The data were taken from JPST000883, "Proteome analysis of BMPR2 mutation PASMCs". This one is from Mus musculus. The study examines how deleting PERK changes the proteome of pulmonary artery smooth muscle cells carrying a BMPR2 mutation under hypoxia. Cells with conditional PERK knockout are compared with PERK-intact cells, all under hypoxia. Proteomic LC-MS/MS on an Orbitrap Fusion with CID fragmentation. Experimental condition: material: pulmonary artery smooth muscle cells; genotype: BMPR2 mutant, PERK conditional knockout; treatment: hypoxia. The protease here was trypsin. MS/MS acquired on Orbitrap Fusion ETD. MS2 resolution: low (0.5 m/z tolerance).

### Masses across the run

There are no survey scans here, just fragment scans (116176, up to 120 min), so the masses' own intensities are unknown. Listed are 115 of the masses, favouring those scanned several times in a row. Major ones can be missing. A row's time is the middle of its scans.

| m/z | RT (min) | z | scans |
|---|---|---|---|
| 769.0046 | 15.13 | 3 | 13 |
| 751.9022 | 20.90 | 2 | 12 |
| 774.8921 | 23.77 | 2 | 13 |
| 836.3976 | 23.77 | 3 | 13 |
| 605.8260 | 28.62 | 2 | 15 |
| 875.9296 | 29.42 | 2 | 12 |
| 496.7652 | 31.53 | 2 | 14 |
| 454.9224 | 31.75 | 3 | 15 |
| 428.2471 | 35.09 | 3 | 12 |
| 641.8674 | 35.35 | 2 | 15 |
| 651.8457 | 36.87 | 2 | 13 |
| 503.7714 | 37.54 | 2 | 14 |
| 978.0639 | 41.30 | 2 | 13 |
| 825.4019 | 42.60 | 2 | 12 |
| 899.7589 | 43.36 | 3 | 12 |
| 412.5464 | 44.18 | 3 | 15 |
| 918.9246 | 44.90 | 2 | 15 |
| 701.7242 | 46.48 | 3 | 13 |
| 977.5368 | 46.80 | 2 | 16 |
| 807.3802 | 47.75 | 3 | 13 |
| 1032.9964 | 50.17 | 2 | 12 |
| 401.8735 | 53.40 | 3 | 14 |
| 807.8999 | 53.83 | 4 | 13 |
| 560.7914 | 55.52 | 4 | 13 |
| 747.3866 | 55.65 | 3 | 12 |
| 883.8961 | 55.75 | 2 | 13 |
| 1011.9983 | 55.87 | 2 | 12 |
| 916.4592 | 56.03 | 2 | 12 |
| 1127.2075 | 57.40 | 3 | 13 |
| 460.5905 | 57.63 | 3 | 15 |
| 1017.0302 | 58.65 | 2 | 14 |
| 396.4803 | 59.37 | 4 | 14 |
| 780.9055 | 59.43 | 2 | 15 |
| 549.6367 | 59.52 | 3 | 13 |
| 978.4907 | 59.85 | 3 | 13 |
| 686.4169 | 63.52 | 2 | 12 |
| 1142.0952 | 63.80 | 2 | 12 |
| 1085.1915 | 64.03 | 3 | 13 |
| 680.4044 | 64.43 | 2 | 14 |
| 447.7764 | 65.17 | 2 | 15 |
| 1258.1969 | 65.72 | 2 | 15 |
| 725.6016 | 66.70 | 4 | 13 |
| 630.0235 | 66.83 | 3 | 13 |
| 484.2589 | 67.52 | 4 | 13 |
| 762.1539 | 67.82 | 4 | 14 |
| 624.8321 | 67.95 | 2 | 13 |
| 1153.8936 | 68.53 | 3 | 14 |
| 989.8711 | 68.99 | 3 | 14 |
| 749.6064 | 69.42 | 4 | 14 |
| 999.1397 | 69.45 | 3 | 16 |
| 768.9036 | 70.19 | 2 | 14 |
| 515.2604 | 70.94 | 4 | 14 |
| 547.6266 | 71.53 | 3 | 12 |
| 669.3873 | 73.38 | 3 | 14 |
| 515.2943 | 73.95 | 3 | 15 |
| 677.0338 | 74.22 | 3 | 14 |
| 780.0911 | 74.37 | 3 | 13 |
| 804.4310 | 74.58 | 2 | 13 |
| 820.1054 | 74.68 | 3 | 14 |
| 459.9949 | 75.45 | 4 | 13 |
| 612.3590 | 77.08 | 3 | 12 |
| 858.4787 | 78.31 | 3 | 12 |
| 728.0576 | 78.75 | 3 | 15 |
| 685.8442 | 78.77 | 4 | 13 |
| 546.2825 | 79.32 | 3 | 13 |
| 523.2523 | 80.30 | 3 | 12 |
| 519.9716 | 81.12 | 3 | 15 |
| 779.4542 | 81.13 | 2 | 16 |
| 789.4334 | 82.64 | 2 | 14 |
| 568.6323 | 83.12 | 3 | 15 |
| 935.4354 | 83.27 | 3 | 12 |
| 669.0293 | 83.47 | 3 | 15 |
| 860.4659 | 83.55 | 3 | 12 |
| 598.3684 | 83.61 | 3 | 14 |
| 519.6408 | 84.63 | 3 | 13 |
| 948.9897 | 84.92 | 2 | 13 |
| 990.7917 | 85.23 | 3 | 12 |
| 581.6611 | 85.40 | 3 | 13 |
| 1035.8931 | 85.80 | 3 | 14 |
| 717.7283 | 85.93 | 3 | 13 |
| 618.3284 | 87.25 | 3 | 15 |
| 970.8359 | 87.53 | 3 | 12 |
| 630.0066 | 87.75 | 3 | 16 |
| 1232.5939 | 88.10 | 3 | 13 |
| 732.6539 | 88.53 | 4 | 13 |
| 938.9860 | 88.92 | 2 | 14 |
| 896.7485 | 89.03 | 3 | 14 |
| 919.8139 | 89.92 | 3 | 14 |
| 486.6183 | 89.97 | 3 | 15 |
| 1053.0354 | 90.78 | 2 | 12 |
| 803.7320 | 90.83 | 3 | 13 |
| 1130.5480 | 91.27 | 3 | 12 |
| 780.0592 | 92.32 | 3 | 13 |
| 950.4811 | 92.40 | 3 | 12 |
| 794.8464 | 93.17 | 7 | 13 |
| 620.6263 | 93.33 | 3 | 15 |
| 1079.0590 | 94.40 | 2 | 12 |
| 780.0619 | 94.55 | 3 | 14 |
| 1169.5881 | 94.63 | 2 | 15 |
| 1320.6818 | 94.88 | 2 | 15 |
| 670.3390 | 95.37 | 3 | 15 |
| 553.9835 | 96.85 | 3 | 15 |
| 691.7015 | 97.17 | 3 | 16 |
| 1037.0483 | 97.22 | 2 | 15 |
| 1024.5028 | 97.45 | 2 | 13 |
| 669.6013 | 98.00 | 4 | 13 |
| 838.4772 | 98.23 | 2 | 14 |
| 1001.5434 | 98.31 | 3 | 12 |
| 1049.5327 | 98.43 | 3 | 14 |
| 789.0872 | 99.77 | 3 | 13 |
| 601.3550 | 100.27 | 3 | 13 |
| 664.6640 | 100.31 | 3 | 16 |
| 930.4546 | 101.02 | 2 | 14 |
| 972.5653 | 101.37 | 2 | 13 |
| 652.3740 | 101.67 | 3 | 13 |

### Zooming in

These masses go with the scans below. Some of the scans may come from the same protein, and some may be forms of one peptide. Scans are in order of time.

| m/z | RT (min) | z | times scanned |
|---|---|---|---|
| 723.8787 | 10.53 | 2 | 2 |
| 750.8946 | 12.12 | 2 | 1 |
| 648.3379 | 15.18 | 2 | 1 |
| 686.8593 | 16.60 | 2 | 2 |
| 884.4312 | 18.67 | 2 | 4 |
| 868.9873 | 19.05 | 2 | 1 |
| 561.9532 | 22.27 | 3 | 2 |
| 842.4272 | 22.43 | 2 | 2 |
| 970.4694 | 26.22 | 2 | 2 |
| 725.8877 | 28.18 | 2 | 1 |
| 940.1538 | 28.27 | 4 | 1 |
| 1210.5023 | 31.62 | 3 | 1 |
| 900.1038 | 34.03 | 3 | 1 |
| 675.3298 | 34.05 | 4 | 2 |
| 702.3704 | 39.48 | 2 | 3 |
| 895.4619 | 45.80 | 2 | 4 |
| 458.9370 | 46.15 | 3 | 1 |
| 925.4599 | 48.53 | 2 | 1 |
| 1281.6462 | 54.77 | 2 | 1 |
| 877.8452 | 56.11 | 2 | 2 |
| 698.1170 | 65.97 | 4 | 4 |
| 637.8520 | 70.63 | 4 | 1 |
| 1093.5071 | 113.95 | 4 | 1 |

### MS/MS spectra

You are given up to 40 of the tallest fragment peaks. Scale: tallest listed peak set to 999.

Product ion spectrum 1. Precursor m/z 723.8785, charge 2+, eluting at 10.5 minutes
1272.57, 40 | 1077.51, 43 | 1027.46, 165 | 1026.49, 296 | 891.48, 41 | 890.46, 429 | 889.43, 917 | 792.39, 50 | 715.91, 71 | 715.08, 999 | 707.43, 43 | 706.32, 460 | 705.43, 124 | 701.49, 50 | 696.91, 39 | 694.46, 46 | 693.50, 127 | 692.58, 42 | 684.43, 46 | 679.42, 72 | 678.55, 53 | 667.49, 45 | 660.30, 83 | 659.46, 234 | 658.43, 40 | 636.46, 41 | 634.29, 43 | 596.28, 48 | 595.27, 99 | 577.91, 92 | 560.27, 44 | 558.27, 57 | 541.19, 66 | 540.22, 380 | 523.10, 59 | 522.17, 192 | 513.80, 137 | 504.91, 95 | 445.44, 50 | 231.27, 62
Proposed peptide: EYKHPVGFEGKR
Certainty: secure
Protein: Dimethylaniline monooxygenase [N-oxide-forming] 2 (Fmo2, Q8K2I3)
Peak assignments: 445.44 (y8^2) | 504.91 (y9-H2O^2) | 513.80 (y9^2) | 540.22 (b4-H2O) | 558.27 (b4) | 577.91 (y10^2) | 636.46 (y5) | 659.46 (y11^2) | 693.50 (y6) | 694.46 (y6 isotope) | 715.08 (parent-H2O^2) | 792.39 (y7) | 889.43 (y8) | 890.46 (y8 isotope) | 1026.49 (y9) | 1027.46 (y9 isotope) | 1272.57 (b11)

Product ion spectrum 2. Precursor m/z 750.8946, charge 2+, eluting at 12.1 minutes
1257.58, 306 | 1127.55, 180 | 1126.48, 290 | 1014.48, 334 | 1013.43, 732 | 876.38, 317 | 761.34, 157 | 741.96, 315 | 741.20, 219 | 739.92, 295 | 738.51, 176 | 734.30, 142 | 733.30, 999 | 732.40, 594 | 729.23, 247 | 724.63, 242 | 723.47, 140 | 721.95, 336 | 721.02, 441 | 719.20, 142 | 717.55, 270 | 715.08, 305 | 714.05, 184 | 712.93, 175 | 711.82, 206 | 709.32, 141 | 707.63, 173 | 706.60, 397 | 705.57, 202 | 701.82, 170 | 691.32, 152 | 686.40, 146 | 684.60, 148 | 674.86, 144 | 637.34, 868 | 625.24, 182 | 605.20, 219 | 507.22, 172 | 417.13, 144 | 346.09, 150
Proposed peptide: VKFIHDQTSSNPK
Certainty: secure
Protein: Tricarboxylate transport protein, mitochondrial (Slc25a1, Q8JZU2)
Peak assignments: 507.22 (y9^2) | 625.24 (b5) | 637.34 (y11^2) | 701.82 (y12^2) | 741.96 (parent-H2O^2) | 761.34 (y7) | 876.38 (y8) | 1013.43 (y9) | 1014.48 (y9 isotope) | 1126.48 (y10) | 1127.55 (y10 isotope) | 1257.58 (b11)

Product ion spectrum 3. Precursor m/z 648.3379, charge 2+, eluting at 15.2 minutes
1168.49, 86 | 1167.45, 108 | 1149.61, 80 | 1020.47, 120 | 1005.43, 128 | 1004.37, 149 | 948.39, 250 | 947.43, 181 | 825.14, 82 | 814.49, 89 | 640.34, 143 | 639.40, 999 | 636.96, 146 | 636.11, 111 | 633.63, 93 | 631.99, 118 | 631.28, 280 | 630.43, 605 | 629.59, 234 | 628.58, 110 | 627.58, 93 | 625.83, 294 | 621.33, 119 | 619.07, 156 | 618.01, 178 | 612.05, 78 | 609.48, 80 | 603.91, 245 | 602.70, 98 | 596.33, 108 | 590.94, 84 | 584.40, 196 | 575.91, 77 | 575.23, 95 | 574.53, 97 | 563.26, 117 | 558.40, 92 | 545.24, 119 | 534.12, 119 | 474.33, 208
Proposed peptide: KFMEENEKLK
Certainty: probable
Protein: B-cell receptor-associated protein 29 (Bcap29, Q61334)
Peak assignments: 584.40 (y9^2) | 639.40 (parent-H2O^2) | 1020.47 (y8) | 1149.61 (b9) | 1167.45 (y9) | 1168.49 (y9 isotope)

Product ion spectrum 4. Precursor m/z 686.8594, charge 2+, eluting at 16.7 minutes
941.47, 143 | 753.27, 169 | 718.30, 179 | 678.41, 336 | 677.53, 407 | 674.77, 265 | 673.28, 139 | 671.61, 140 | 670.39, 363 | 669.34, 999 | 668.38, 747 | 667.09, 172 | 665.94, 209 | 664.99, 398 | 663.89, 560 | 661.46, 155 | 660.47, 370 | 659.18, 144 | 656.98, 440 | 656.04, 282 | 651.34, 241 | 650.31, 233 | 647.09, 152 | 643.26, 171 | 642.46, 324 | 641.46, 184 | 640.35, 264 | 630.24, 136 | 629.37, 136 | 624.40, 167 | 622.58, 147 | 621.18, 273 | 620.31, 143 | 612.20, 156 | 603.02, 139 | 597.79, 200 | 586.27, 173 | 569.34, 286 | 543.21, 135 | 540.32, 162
Proposed peptide: GASQAGMLAPGTRR
Certainty: favoured
Protein: Calponin-3 (Cnn3, Q9DAW9), if the peptide is right
Peak assignments: 569.34 (y5-NH3) | 586.27 (y5 or b7-NH3) | 640.35 (y6-NH3) | 677.53 (parent-H2O^2) | 941.47 (b11)

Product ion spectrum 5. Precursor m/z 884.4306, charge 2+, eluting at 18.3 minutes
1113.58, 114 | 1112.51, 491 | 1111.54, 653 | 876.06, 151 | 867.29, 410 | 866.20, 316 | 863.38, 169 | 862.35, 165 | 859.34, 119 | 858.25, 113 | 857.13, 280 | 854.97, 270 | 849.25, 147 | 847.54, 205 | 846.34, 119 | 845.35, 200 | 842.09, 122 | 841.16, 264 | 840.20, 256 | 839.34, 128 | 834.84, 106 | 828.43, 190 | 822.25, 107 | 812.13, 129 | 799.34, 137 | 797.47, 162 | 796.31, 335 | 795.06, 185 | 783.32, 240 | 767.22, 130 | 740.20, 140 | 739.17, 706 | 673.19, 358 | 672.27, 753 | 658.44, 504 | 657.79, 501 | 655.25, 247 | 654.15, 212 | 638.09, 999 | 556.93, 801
Proposed peptide: (-17.03)-QGLGGGWGSLASGGRGPDR
Certainty: outside chance
Protein: Transient receptor potential cation channel subfamily M member 4 (Trpm4, Q7TN37), if the peptide is right
Peak assignments: 658.44 (y13^2) | 783.32 (b9) | 1111.54 (b13) | 1112.51 (b13 isotope)

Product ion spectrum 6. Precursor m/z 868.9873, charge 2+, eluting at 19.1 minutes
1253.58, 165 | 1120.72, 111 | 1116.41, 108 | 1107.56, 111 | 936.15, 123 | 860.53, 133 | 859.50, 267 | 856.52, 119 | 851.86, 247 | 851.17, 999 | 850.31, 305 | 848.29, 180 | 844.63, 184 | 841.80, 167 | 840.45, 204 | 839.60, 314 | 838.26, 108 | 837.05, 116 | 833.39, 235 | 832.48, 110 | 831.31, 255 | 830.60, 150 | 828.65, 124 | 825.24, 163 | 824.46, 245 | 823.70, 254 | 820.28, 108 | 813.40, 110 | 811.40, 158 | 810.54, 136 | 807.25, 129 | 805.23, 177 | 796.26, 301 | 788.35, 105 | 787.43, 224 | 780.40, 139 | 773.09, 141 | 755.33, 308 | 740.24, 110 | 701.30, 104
Proposed peptide: LLKEHSELQNRLEK
Certainty: probable
Protein: B-cell receptor-associated protein 29 (Bcap29, Q61334)
Peak assignments: 787.43 (y6) | 788.35 (y6 isotope) | 796.26 (b13^2) | 1116.41 (y9) | 1253.58 (y10)

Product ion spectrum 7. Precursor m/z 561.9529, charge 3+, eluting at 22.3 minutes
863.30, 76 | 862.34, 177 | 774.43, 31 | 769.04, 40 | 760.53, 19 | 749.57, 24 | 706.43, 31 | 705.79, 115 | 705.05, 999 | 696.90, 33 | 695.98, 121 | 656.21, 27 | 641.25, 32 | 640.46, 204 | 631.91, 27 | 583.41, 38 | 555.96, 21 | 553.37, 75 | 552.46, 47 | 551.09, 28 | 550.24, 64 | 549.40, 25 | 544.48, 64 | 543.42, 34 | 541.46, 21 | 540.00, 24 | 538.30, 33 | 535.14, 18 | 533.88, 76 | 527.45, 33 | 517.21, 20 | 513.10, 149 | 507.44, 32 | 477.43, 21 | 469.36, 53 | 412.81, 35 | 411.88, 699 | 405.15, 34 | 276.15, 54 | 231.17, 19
Proposed peptide: FKENVEDGRASIYR
Certainty: secure
Protein: Dimethylaniline monooxygenase [N-oxide-forming] 2 (Fmo2, Q8K2I3)
Peak assignments: 276.15 (b2) | 405.15 (b3) | 411.88 (y7^2) | 469.36 (y8^2) | 513.10 (y13^3) | 533.88 (y9^2) | 583.41 (y10^2) | 640.46 (y11^2) | 695.98 (y12-H2O^2) | 705.05 (y12^2) | 769.04 (y13^2) | 862.34 (b7) | 863.30 (b7 isotope)

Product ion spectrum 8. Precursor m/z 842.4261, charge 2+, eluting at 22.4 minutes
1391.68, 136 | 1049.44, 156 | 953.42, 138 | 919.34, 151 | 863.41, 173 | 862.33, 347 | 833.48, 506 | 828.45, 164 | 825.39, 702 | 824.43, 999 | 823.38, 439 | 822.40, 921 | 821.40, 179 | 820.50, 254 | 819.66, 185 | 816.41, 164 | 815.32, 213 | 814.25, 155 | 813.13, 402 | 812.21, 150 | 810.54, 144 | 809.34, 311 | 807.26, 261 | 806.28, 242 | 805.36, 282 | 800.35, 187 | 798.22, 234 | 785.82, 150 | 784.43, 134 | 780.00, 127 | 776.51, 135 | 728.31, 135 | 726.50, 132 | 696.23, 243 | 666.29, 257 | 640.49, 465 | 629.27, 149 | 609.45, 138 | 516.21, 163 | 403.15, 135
Proposed peptide: FKENVEDGRASIYR
Certainty: probable
Protein: Dimethylaniline monooxygenase [N-oxide-forming] 2 (Fmo2, Q8K2I3)
Peak assignments: 609.45 (y5) | 640.49 (y11^2) | 805.36 (y7-NH3) | 822.40 (y7) | 823.38 (y7 isotope) | 833.48 (parent-H2O^2) | 862.33 (b7) | 863.41 (b7 isotope) | 919.34 (b8) | 1049.44 (y9-NH3) | 1391.68 (y12-NH3)

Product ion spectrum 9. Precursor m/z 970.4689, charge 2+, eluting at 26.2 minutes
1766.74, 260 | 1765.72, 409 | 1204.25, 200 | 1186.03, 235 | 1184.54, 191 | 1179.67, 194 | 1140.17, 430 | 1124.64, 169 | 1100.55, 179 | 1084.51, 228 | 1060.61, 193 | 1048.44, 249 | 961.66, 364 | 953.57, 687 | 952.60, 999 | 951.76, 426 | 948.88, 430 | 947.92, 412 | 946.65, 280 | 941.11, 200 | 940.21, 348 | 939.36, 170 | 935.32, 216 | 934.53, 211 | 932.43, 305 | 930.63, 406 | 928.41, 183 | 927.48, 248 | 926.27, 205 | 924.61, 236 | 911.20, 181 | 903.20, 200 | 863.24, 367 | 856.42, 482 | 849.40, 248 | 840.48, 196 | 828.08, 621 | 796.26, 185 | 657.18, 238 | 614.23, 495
Proposed peptide: VADRSPTEMLHSTPAGDR
Certainty: probable
Protein: Transmembrane protein 41B (Tmem41b, Q8K1A5)
Peak assignments: 828.08 (y15^2) | 840.48 (y8) | 856.42 (b8) | 961.66 (parent-H2O^2) | 1084.51 (y10) | 1100.55 (b10) | 1765.72 (b17) | 1766.74 (b17 isotope)

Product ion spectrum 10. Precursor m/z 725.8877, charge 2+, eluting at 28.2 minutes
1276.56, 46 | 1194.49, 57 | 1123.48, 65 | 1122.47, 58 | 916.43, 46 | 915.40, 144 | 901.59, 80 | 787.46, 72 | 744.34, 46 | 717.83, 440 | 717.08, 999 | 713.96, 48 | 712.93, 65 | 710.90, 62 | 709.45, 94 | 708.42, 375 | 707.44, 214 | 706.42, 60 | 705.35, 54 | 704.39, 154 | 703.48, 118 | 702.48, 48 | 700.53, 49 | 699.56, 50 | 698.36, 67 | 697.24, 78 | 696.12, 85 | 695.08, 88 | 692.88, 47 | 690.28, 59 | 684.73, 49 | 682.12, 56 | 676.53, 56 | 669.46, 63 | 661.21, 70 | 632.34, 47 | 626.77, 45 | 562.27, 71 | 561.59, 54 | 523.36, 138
Proposed peptide: LYEIGAGTSEVRR
Certainty: favoured
Protein: Isovaleryl-CoA dehydrogenase, mitochondrial (Ivd, Q9JHI5), if the peptide is right
Peak assignments: 523.36 (y10^2) | 669.46 (y12^2) | 704.39 (b7) | 705.35 (b7 isotope) | 717.08 (parent-H2O^2) | 717.83 (parent-NH3^2) | 915.40 (y9-NH3) | 916.43 (y9-NH3 isotope) | 1276.56 (b12)

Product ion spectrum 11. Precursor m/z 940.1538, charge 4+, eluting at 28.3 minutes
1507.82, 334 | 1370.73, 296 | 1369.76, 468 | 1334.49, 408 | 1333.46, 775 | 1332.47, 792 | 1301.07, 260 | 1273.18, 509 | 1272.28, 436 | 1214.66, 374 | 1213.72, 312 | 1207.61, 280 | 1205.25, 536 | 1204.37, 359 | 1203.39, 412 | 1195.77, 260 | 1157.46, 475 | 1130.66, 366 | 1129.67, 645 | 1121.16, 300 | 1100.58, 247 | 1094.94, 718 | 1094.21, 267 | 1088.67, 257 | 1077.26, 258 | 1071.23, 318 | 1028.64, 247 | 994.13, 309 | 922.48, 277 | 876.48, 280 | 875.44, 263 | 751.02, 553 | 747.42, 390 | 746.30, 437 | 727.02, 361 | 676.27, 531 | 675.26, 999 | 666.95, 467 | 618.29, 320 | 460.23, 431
Proposed peptide: KWENEEEEEEPAPTSAEGEGNAEGPDAEAGSASTPR
Certainty: probable
Protein: Voltage-gated hydrogen channel 1 (Hvcn1, Q3U2S8)
Peak assignments: 460.23 (y4) | 618.29 (y6) | 666.95 (b10^2) | 675.26 (y7) | 676.27 (y7 isotope) | 746.30 (y8) | 751.02 (b12^2) | 875.44 (y9) | 1077.26 (b19-H2O^2) | 1121.16 (y24-NH3^2) | 1129.67 (y24^2) | 1203.39 (b9) | 1204.37 (b9 isotope) | 1207.61 (b22^2) | 1213.72 (y26^2) | 1272.28 (b23^2) | 1332.47 (b10) | 1333.46 (b10 isotope)

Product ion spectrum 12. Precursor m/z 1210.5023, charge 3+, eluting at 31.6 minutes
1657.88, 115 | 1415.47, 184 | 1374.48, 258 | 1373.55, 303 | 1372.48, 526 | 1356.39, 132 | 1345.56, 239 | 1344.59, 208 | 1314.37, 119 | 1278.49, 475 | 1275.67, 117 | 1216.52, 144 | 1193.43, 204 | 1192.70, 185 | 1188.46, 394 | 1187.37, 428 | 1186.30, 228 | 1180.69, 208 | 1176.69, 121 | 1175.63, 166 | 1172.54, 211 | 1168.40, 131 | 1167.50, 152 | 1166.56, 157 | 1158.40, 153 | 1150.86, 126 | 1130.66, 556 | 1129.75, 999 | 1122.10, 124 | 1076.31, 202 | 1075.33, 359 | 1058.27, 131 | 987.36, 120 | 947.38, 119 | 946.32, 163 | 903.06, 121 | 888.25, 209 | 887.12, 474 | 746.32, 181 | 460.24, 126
Relative to scan 11, this peptide measures about 128.10 Da lighter. The peaks in common include scan 11's y4, y8 and y24^2. Shifted by that mass: scan 11's b9 to 1075.33 (b8 here).
Proposed peptide: WENEEEEEEPAPTSAEGEGNAEGPDAEAGSASTPR
Certainty: probable
Protein: Voltage-gated hydrogen channel 1 (Hvcn1, Q3U2S8)
Peak assignments: 460.24 (y4) | 746.32 (y8) | 887.12 (y19^2) | 946.32 (b7 or y10) | 987.36 (y21^2) | 1058.27 (b8-NH3) | 1075.33 (b8) | 1076.31 (b8 isotope) | 1129.75 (y24^2) | 1158.40 (y12) | 1186.30 (b9-H2O) | 1187.37 (b9-NH3) | 1188.46 (b9-NH3 isotope) | 1278.49 (y27^2) | 1344.59 (y14) | 1372.48 (b11) | 1373.55 (b11 isotope) | 1415.47 (y15) | 1657.88 (y33^2)

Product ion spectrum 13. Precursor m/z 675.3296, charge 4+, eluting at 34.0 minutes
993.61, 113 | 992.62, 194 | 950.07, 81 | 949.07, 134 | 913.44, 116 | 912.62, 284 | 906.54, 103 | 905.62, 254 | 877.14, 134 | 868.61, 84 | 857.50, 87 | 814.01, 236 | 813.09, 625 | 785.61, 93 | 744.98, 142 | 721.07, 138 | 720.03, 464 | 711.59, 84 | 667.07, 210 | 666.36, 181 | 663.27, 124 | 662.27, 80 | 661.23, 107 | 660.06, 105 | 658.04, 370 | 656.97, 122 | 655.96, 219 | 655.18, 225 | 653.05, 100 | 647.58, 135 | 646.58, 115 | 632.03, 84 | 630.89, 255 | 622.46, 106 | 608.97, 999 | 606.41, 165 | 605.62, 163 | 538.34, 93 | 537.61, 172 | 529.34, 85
Proposed peptide: KRPDFASSGQWEVYTQSNGKEQR
Certainty: probable
Protein: Dimethylaniline monooxygenase [N-oxide-forming] 2 (Fmo2, Q8K2I3)
Peak assignments: 630.89 (b11^2) | 720.03 (y12^2) | 744.98 (b13^2) | 813.09 (y13^2) | 877.14 (y14^2 or b15^2) | 905.62 (y15^2) | 949.07 (y16^2) | 992.62 (y17^2)

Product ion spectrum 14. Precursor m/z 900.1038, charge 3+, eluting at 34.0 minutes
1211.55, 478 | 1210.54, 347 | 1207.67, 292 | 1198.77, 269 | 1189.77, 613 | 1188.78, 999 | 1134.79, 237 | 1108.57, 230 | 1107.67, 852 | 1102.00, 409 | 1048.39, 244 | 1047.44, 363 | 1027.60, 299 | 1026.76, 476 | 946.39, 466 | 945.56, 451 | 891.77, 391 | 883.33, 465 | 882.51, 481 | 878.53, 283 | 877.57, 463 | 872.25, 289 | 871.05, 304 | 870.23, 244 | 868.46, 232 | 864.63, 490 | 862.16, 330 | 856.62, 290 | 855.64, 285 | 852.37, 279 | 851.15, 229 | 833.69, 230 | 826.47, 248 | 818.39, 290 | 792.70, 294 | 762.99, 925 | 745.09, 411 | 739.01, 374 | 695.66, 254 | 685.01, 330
Proposed peptide: KRPDFASSGQWEVYTQSNGKEQR
Certainty: probable
Protein: Dimethylaniline monooxygenase [N-oxide-forming] 2 (Fmo2, Q8K2I3)
Peak assignments: 695.66 (b12^2) | 745.09 (b13^2) | 818.39 (y7) | 826.47 (b14^2) | 946.39 (y8 or b9) | 1047.44 (y9) | 1048.39 (y9 isotope) | 1102.00 (y19^2) | 1198.77 (b21^2 or y21-H2O^2) | 1207.67 (y21^2) | 1210.54 (y10)

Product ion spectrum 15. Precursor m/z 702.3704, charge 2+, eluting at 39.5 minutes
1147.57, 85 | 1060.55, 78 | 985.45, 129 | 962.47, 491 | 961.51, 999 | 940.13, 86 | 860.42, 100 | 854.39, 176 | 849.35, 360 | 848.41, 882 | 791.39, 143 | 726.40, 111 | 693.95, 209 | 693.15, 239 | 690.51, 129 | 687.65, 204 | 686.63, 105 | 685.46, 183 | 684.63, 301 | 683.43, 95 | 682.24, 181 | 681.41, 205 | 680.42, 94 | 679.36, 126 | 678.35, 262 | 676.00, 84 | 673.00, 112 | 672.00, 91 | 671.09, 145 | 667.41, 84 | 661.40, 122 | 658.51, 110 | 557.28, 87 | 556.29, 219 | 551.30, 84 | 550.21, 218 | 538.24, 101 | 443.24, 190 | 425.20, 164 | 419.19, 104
Proposed peptide: AGQSVIGLQMGTNK
Certainty: secure
Protein: Calponin-3 (Cnn3, Q9DAW9)
Peak assignments: 419.19 (y4) | 425.20 (b5-H2O) | 443.24 (b5) | 538.24 (b6-H2O) | 550.21 (y5) | 551.30 (y5 isotope) | 556.29 (b6) | 557.28 (b6 isotope) | 678.35 (y6) | 679.36 (y6 isotope) | 726.40 (b8) | 791.39 (y7) | 848.41 (y8) | 849.35 (y8 isotope) | 854.39 (b9) | 961.51 (y9) | 962.47 (y9 isotope) | 985.45 (b10) | 1060.55 (y10) | 1147.57 (y11)

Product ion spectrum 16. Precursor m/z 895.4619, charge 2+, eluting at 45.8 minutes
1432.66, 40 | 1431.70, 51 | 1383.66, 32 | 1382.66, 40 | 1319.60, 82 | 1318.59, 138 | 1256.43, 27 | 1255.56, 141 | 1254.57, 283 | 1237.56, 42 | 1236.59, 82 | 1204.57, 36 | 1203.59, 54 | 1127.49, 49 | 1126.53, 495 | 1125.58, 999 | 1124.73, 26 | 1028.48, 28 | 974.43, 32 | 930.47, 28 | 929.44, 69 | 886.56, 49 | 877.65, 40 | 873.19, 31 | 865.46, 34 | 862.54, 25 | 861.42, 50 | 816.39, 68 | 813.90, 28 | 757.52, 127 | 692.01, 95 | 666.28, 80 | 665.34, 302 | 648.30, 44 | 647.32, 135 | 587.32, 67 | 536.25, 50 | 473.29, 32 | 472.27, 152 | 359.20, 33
Proposed peptide: YLMKEPVLNDDLPSR
Certainty: secure
Protein: Dimethylaniline monooxygenase [N-oxide-forming] 2 (Fmo2, Q8K2I3)
Peak assignments: 359.20 (y3) | 472.27 (y4) | 473.29 (y4 isotope) | 536.25 (b4) | 587.32 (y5) | 647.32 (b5-H2O) | 665.34 (b5) | 666.28 (b5 isotope) | 692.01 (y12^2) | 757.52 (y13^2) | 813.90 (y14^2) | 816.39 (y7) | 861.42 (b7) | 862.54 (b7 isotope) | 886.56 (parent-H2O^2) | 929.44 (y8) | 930.47 (y8 isotope) | 974.43 (b8) | 1028.48 (y9) | 1125.58 (y10) | 1126.53 (y10 isotope) | 1203.59 (b10) | 1204.57 (b10 isotope) | 1236.59 (y11-H2O) | 1254.57 (y11) | 1255.56 (y11 isotope) | 1318.59 (b11) | 1319.60 (b11 isotope) | 1382.66 (y12) | 1383.66 (y12 isotope) | 1431.70 (b12) | 1432.66 (b12 isotope)

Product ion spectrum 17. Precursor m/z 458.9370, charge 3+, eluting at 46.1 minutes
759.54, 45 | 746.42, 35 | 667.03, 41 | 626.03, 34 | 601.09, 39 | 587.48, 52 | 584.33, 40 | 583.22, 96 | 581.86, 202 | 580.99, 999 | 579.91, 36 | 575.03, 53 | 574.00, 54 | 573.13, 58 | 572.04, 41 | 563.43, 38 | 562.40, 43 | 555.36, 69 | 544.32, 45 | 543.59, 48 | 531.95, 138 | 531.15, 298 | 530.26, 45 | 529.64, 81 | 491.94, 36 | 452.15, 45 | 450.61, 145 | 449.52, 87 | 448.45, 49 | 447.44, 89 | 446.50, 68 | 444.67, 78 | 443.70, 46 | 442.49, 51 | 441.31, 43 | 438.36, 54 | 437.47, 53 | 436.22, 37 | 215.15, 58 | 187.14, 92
Proposed peptide: IVTGLSESSVKVR
Certainty: probable
Protein: Armadillo repeat-containing protein 8 (Armc8, G3X920)
Peak assignments: 531.15 (y10^2) | 601.09 (b12^2)

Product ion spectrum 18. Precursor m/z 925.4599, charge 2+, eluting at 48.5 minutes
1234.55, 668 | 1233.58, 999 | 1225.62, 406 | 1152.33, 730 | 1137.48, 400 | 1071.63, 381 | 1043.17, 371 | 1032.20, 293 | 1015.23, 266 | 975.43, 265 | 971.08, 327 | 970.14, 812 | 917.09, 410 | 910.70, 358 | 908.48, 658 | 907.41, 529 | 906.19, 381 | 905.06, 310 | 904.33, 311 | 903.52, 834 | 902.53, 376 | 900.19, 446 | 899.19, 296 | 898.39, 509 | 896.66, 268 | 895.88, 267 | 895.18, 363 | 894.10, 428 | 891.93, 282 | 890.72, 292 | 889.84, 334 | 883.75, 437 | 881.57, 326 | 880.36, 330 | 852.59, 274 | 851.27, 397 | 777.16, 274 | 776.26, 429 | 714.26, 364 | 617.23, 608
Proposed peptide: TNIIRDYLEDQQEGR
Certainty: uncertain
Protein: Squalene synthase (Fdft1, P53798), if the peptide is right
Peak assignments: 617.23 (y5) | 1137.48 (y9) | 1233.58 (b10) | 1234.55 (b10 isotope)

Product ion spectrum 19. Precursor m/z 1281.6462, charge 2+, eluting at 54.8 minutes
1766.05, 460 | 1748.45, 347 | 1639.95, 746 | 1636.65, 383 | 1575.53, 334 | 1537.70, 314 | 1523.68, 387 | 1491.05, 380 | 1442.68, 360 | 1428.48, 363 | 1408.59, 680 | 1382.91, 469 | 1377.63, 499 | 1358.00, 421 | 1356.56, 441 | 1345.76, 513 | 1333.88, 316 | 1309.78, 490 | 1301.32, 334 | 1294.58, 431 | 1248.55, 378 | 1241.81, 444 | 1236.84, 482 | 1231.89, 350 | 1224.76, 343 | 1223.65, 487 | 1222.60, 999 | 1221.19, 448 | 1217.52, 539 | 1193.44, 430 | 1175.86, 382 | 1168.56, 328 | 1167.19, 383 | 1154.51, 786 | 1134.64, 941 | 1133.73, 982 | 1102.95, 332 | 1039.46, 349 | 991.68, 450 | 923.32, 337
Proposed peptide: VNVVEQEKIDKLMIEMDGTENK
Certainty: probable
Protein: Alpha-enolase (Eno1, P17182)
Peak assignments: 923.32 (y8) | 1039.46 (b9) | 1154.51 (b10) | 1167.19 (y10) | 1408.59 (y12) | 1523.68 (y13) | 1636.65 (y14) | 1639.95 (b14)

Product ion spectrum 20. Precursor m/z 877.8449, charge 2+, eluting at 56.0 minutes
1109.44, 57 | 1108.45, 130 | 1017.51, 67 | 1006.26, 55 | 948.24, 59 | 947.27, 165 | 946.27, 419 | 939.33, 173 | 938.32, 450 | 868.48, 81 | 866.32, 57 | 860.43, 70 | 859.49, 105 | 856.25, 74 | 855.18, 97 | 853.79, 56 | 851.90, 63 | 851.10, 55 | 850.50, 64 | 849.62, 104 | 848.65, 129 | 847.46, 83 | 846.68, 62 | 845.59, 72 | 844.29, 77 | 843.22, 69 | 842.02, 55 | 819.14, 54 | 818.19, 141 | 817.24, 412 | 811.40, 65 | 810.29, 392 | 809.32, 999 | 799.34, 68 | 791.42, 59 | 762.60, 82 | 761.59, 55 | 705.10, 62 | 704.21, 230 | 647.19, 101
Proposed peptide: C(+39.99)C(+57.02)VDEGLEPTC(+57.02)FER
Certainty: outside chance
Protein: Dimethylaniline monooxygenase [N-oxide-forming] 2 (Fmo2, Q8K2I3), if the peptide is right
Peak assignments: 647.19 (b5) | 704.21 (b6) | 705.10 (b6 isotope) | 809.32 (y6) | 810.29 (y6 isotope) | 817.24 (b7) | 818.19 (b7 isotope) | 938.32 (y7) | 939.33 (y7 isotope) | 946.27 (b8) | 947.27 (b8 isotope) | 1108.45 (y9) | 1109.44 (y9 isotope)

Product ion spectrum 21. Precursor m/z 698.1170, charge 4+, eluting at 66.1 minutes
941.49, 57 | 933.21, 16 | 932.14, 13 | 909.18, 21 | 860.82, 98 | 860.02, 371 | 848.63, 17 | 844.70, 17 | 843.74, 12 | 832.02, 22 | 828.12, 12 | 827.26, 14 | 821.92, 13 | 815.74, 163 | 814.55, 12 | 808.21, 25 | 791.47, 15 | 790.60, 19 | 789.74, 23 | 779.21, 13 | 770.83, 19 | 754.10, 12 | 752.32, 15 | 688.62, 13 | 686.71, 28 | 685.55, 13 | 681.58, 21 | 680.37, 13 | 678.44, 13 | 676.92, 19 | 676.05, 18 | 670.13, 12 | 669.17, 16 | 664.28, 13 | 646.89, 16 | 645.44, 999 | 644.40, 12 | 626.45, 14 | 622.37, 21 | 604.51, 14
Proposed peptide: YQQKPGSSPKPWIYGTSNLASGVPAR
Certainty: uncertain
Protein: Immunoglobulin kappa chain variable 4-54 (Igkv4-54, A0A0G2JES9), if the peptide is right
Peak assignments: 645.44 (b5) | 789.74 (b7) | 909.18 (y17^2)

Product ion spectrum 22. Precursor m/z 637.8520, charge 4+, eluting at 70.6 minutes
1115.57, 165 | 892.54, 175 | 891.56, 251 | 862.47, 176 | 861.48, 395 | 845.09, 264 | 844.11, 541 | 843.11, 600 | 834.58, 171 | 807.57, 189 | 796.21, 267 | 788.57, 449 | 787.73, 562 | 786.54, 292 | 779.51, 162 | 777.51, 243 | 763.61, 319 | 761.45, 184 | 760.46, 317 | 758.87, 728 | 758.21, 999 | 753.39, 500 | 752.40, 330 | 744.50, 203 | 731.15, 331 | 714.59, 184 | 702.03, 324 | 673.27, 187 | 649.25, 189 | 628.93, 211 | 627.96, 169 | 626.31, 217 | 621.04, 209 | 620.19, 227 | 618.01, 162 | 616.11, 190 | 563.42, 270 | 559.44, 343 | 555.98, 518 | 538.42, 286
Proposed peptide: YLMKEPVLNDDLPSRLLYGAIK
Certainty: secure
Protein: Dimethylaniline monooxygenase [N-oxide-forming] 2 (Fmo2, Q8K2I3)
Peak assignments: 559.44 (y10^2) | 563.42 (y15^3) | 616.11 (y11^2) | 673.27 (y12^2) | 714.59 (y19^3) | 731.15 (y13^2) | 758.21 (y20^3) | 777.51 (y7) | 787.73 (y14^2) | 861.48 (b7) | 862.47 (b7 isotope)

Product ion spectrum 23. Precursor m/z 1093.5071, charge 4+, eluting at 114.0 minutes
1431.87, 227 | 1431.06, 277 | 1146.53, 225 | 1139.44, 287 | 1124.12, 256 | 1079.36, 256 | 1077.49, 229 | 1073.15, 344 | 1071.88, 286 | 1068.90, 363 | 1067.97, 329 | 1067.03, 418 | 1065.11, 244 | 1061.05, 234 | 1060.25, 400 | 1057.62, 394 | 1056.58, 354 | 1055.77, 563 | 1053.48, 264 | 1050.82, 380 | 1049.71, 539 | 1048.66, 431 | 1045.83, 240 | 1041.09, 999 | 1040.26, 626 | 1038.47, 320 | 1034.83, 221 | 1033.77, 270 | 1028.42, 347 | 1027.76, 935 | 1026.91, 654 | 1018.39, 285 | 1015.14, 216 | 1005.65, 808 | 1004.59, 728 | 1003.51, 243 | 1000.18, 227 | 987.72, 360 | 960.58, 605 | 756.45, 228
Proposed peptide: FGMDKIYEGQVEVNGGEYNVESIDGQPGAFTC(+57.02)YLDAGLAR picked at isotope +1
Certainty: uncertain
Other candidates: FGMDKIYEGQVEVN(+0.98)GGEYNVESIDGQPGAFTC(+57.02)YLDAGLAR [outside chance]
Protein: Large ribosomal subunit protein uL18 (Rpl5, P47962), if the peptide is right
Peak assignments (first sequence): 756.45 (y14^2) | 1038.47 (y9) | 1139.44 (y10)

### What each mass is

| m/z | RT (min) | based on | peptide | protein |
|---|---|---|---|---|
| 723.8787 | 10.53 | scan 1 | EYKHPVGFEGKR | Fmo2 |
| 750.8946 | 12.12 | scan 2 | VKFIHDQTSSNPK | Slc25a1 |
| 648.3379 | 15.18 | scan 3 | KFMEENEKLK | Bcap29 |
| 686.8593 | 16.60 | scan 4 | GASQAGMLAPGTRR (uncertain) | Cnn3, if the peptide is right |
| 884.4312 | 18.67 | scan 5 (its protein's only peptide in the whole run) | (-17.03)-QGLGGGWGSLASGGRGPDR (only a guess) | Trpm4, if the peptide is right (rests on one peptide) |
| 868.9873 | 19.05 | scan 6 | LLKEHSELQNRLEK | Bcap29 |
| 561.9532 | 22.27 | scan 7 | FKENVEDGRASIYR | Fmo2 |
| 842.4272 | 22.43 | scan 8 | FKENVEDGRASIYR | Fmo2 |
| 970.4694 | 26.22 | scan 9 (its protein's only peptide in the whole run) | VADRSPTEMLHSTPAGDR | Tmem41b (rests on one peptide) |
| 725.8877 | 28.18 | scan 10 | LYEIGAGTSEVRR (uncertain) | Ivd, if the peptide is right |
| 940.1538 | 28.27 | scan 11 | KWENEEEEEEPAPTSAEGEGNAEGPDAEAGSASTPR | Hvcn1 |
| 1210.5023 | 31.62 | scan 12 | WENEEEEEEPAPTSAEGEGNAEGPDAEAGSASTPR | Hvcn1 |
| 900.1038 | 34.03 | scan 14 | KRPDFASSGQWEVYTQSNGKEQR | Fmo2 |
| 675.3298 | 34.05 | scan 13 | KRPDFASSGQWEVYTQSNGKEQR | Fmo2 |
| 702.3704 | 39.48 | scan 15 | AGQSVIGLQMGTNK | Cnn3 |
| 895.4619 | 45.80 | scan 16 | YLMKEPVLNDDLPSR | Fmo2 |
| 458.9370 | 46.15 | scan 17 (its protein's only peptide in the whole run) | IVTGLSESSVKVR | Armc8 (rests on one peptide) |
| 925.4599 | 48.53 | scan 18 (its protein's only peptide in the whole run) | TNIIRDYLEDQQEGR (uncertain) | Fdft1, if the peptide is right (rests on one peptide) |
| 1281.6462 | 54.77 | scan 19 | VNVVEQEKIDKLMIEMDGTENK | Eno1 |
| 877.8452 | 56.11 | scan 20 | C(+39.99)C(+57.02)VDEGLEPTC(+57.02)FER (only a guess) | Fmo2, if the peptide is right |
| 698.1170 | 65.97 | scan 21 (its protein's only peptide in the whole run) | YQQKPGSSPKPWIYGTSNLASGVPAR (only a guess) | Igkv4-54, if the peptide is right (rests on one peptide) |
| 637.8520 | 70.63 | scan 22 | YLMKEPVLNDDLPSRLLYGAIK | Fmo2 |
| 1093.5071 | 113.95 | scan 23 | FGMDKIYEGQVEVNGGEYNVESIDGQPGAFTC(+57.02)YLDAGLAR picked at isotope +1 (uncertain) | Rpl5, if the peptide is right |

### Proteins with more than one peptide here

- Scans 1, 7, 8, 13, 14, 16 and 22: 5 peptides of Dimethylaniline monooxygenase [N-oxide-forming] 2 (Fmo2, Q8K2I3). These scans cover residues 43-56, 115-137, 175-186 and 277-298 of its 535 residues. Scan 20 may belong here too.
- Scans 3 and 6: 2 peptides of B-cell receptor-associated protein 29 (Bcap29, Q61334). These scans cover residues 150-159 and 221-234 of its 240 residues.
- Scans 11 and 12: 2 peptides of Voltage-gated hydrogen channel 1 (Hvcn1, Q3U2S8). These scans cover residues 44-79 of its 269 residues.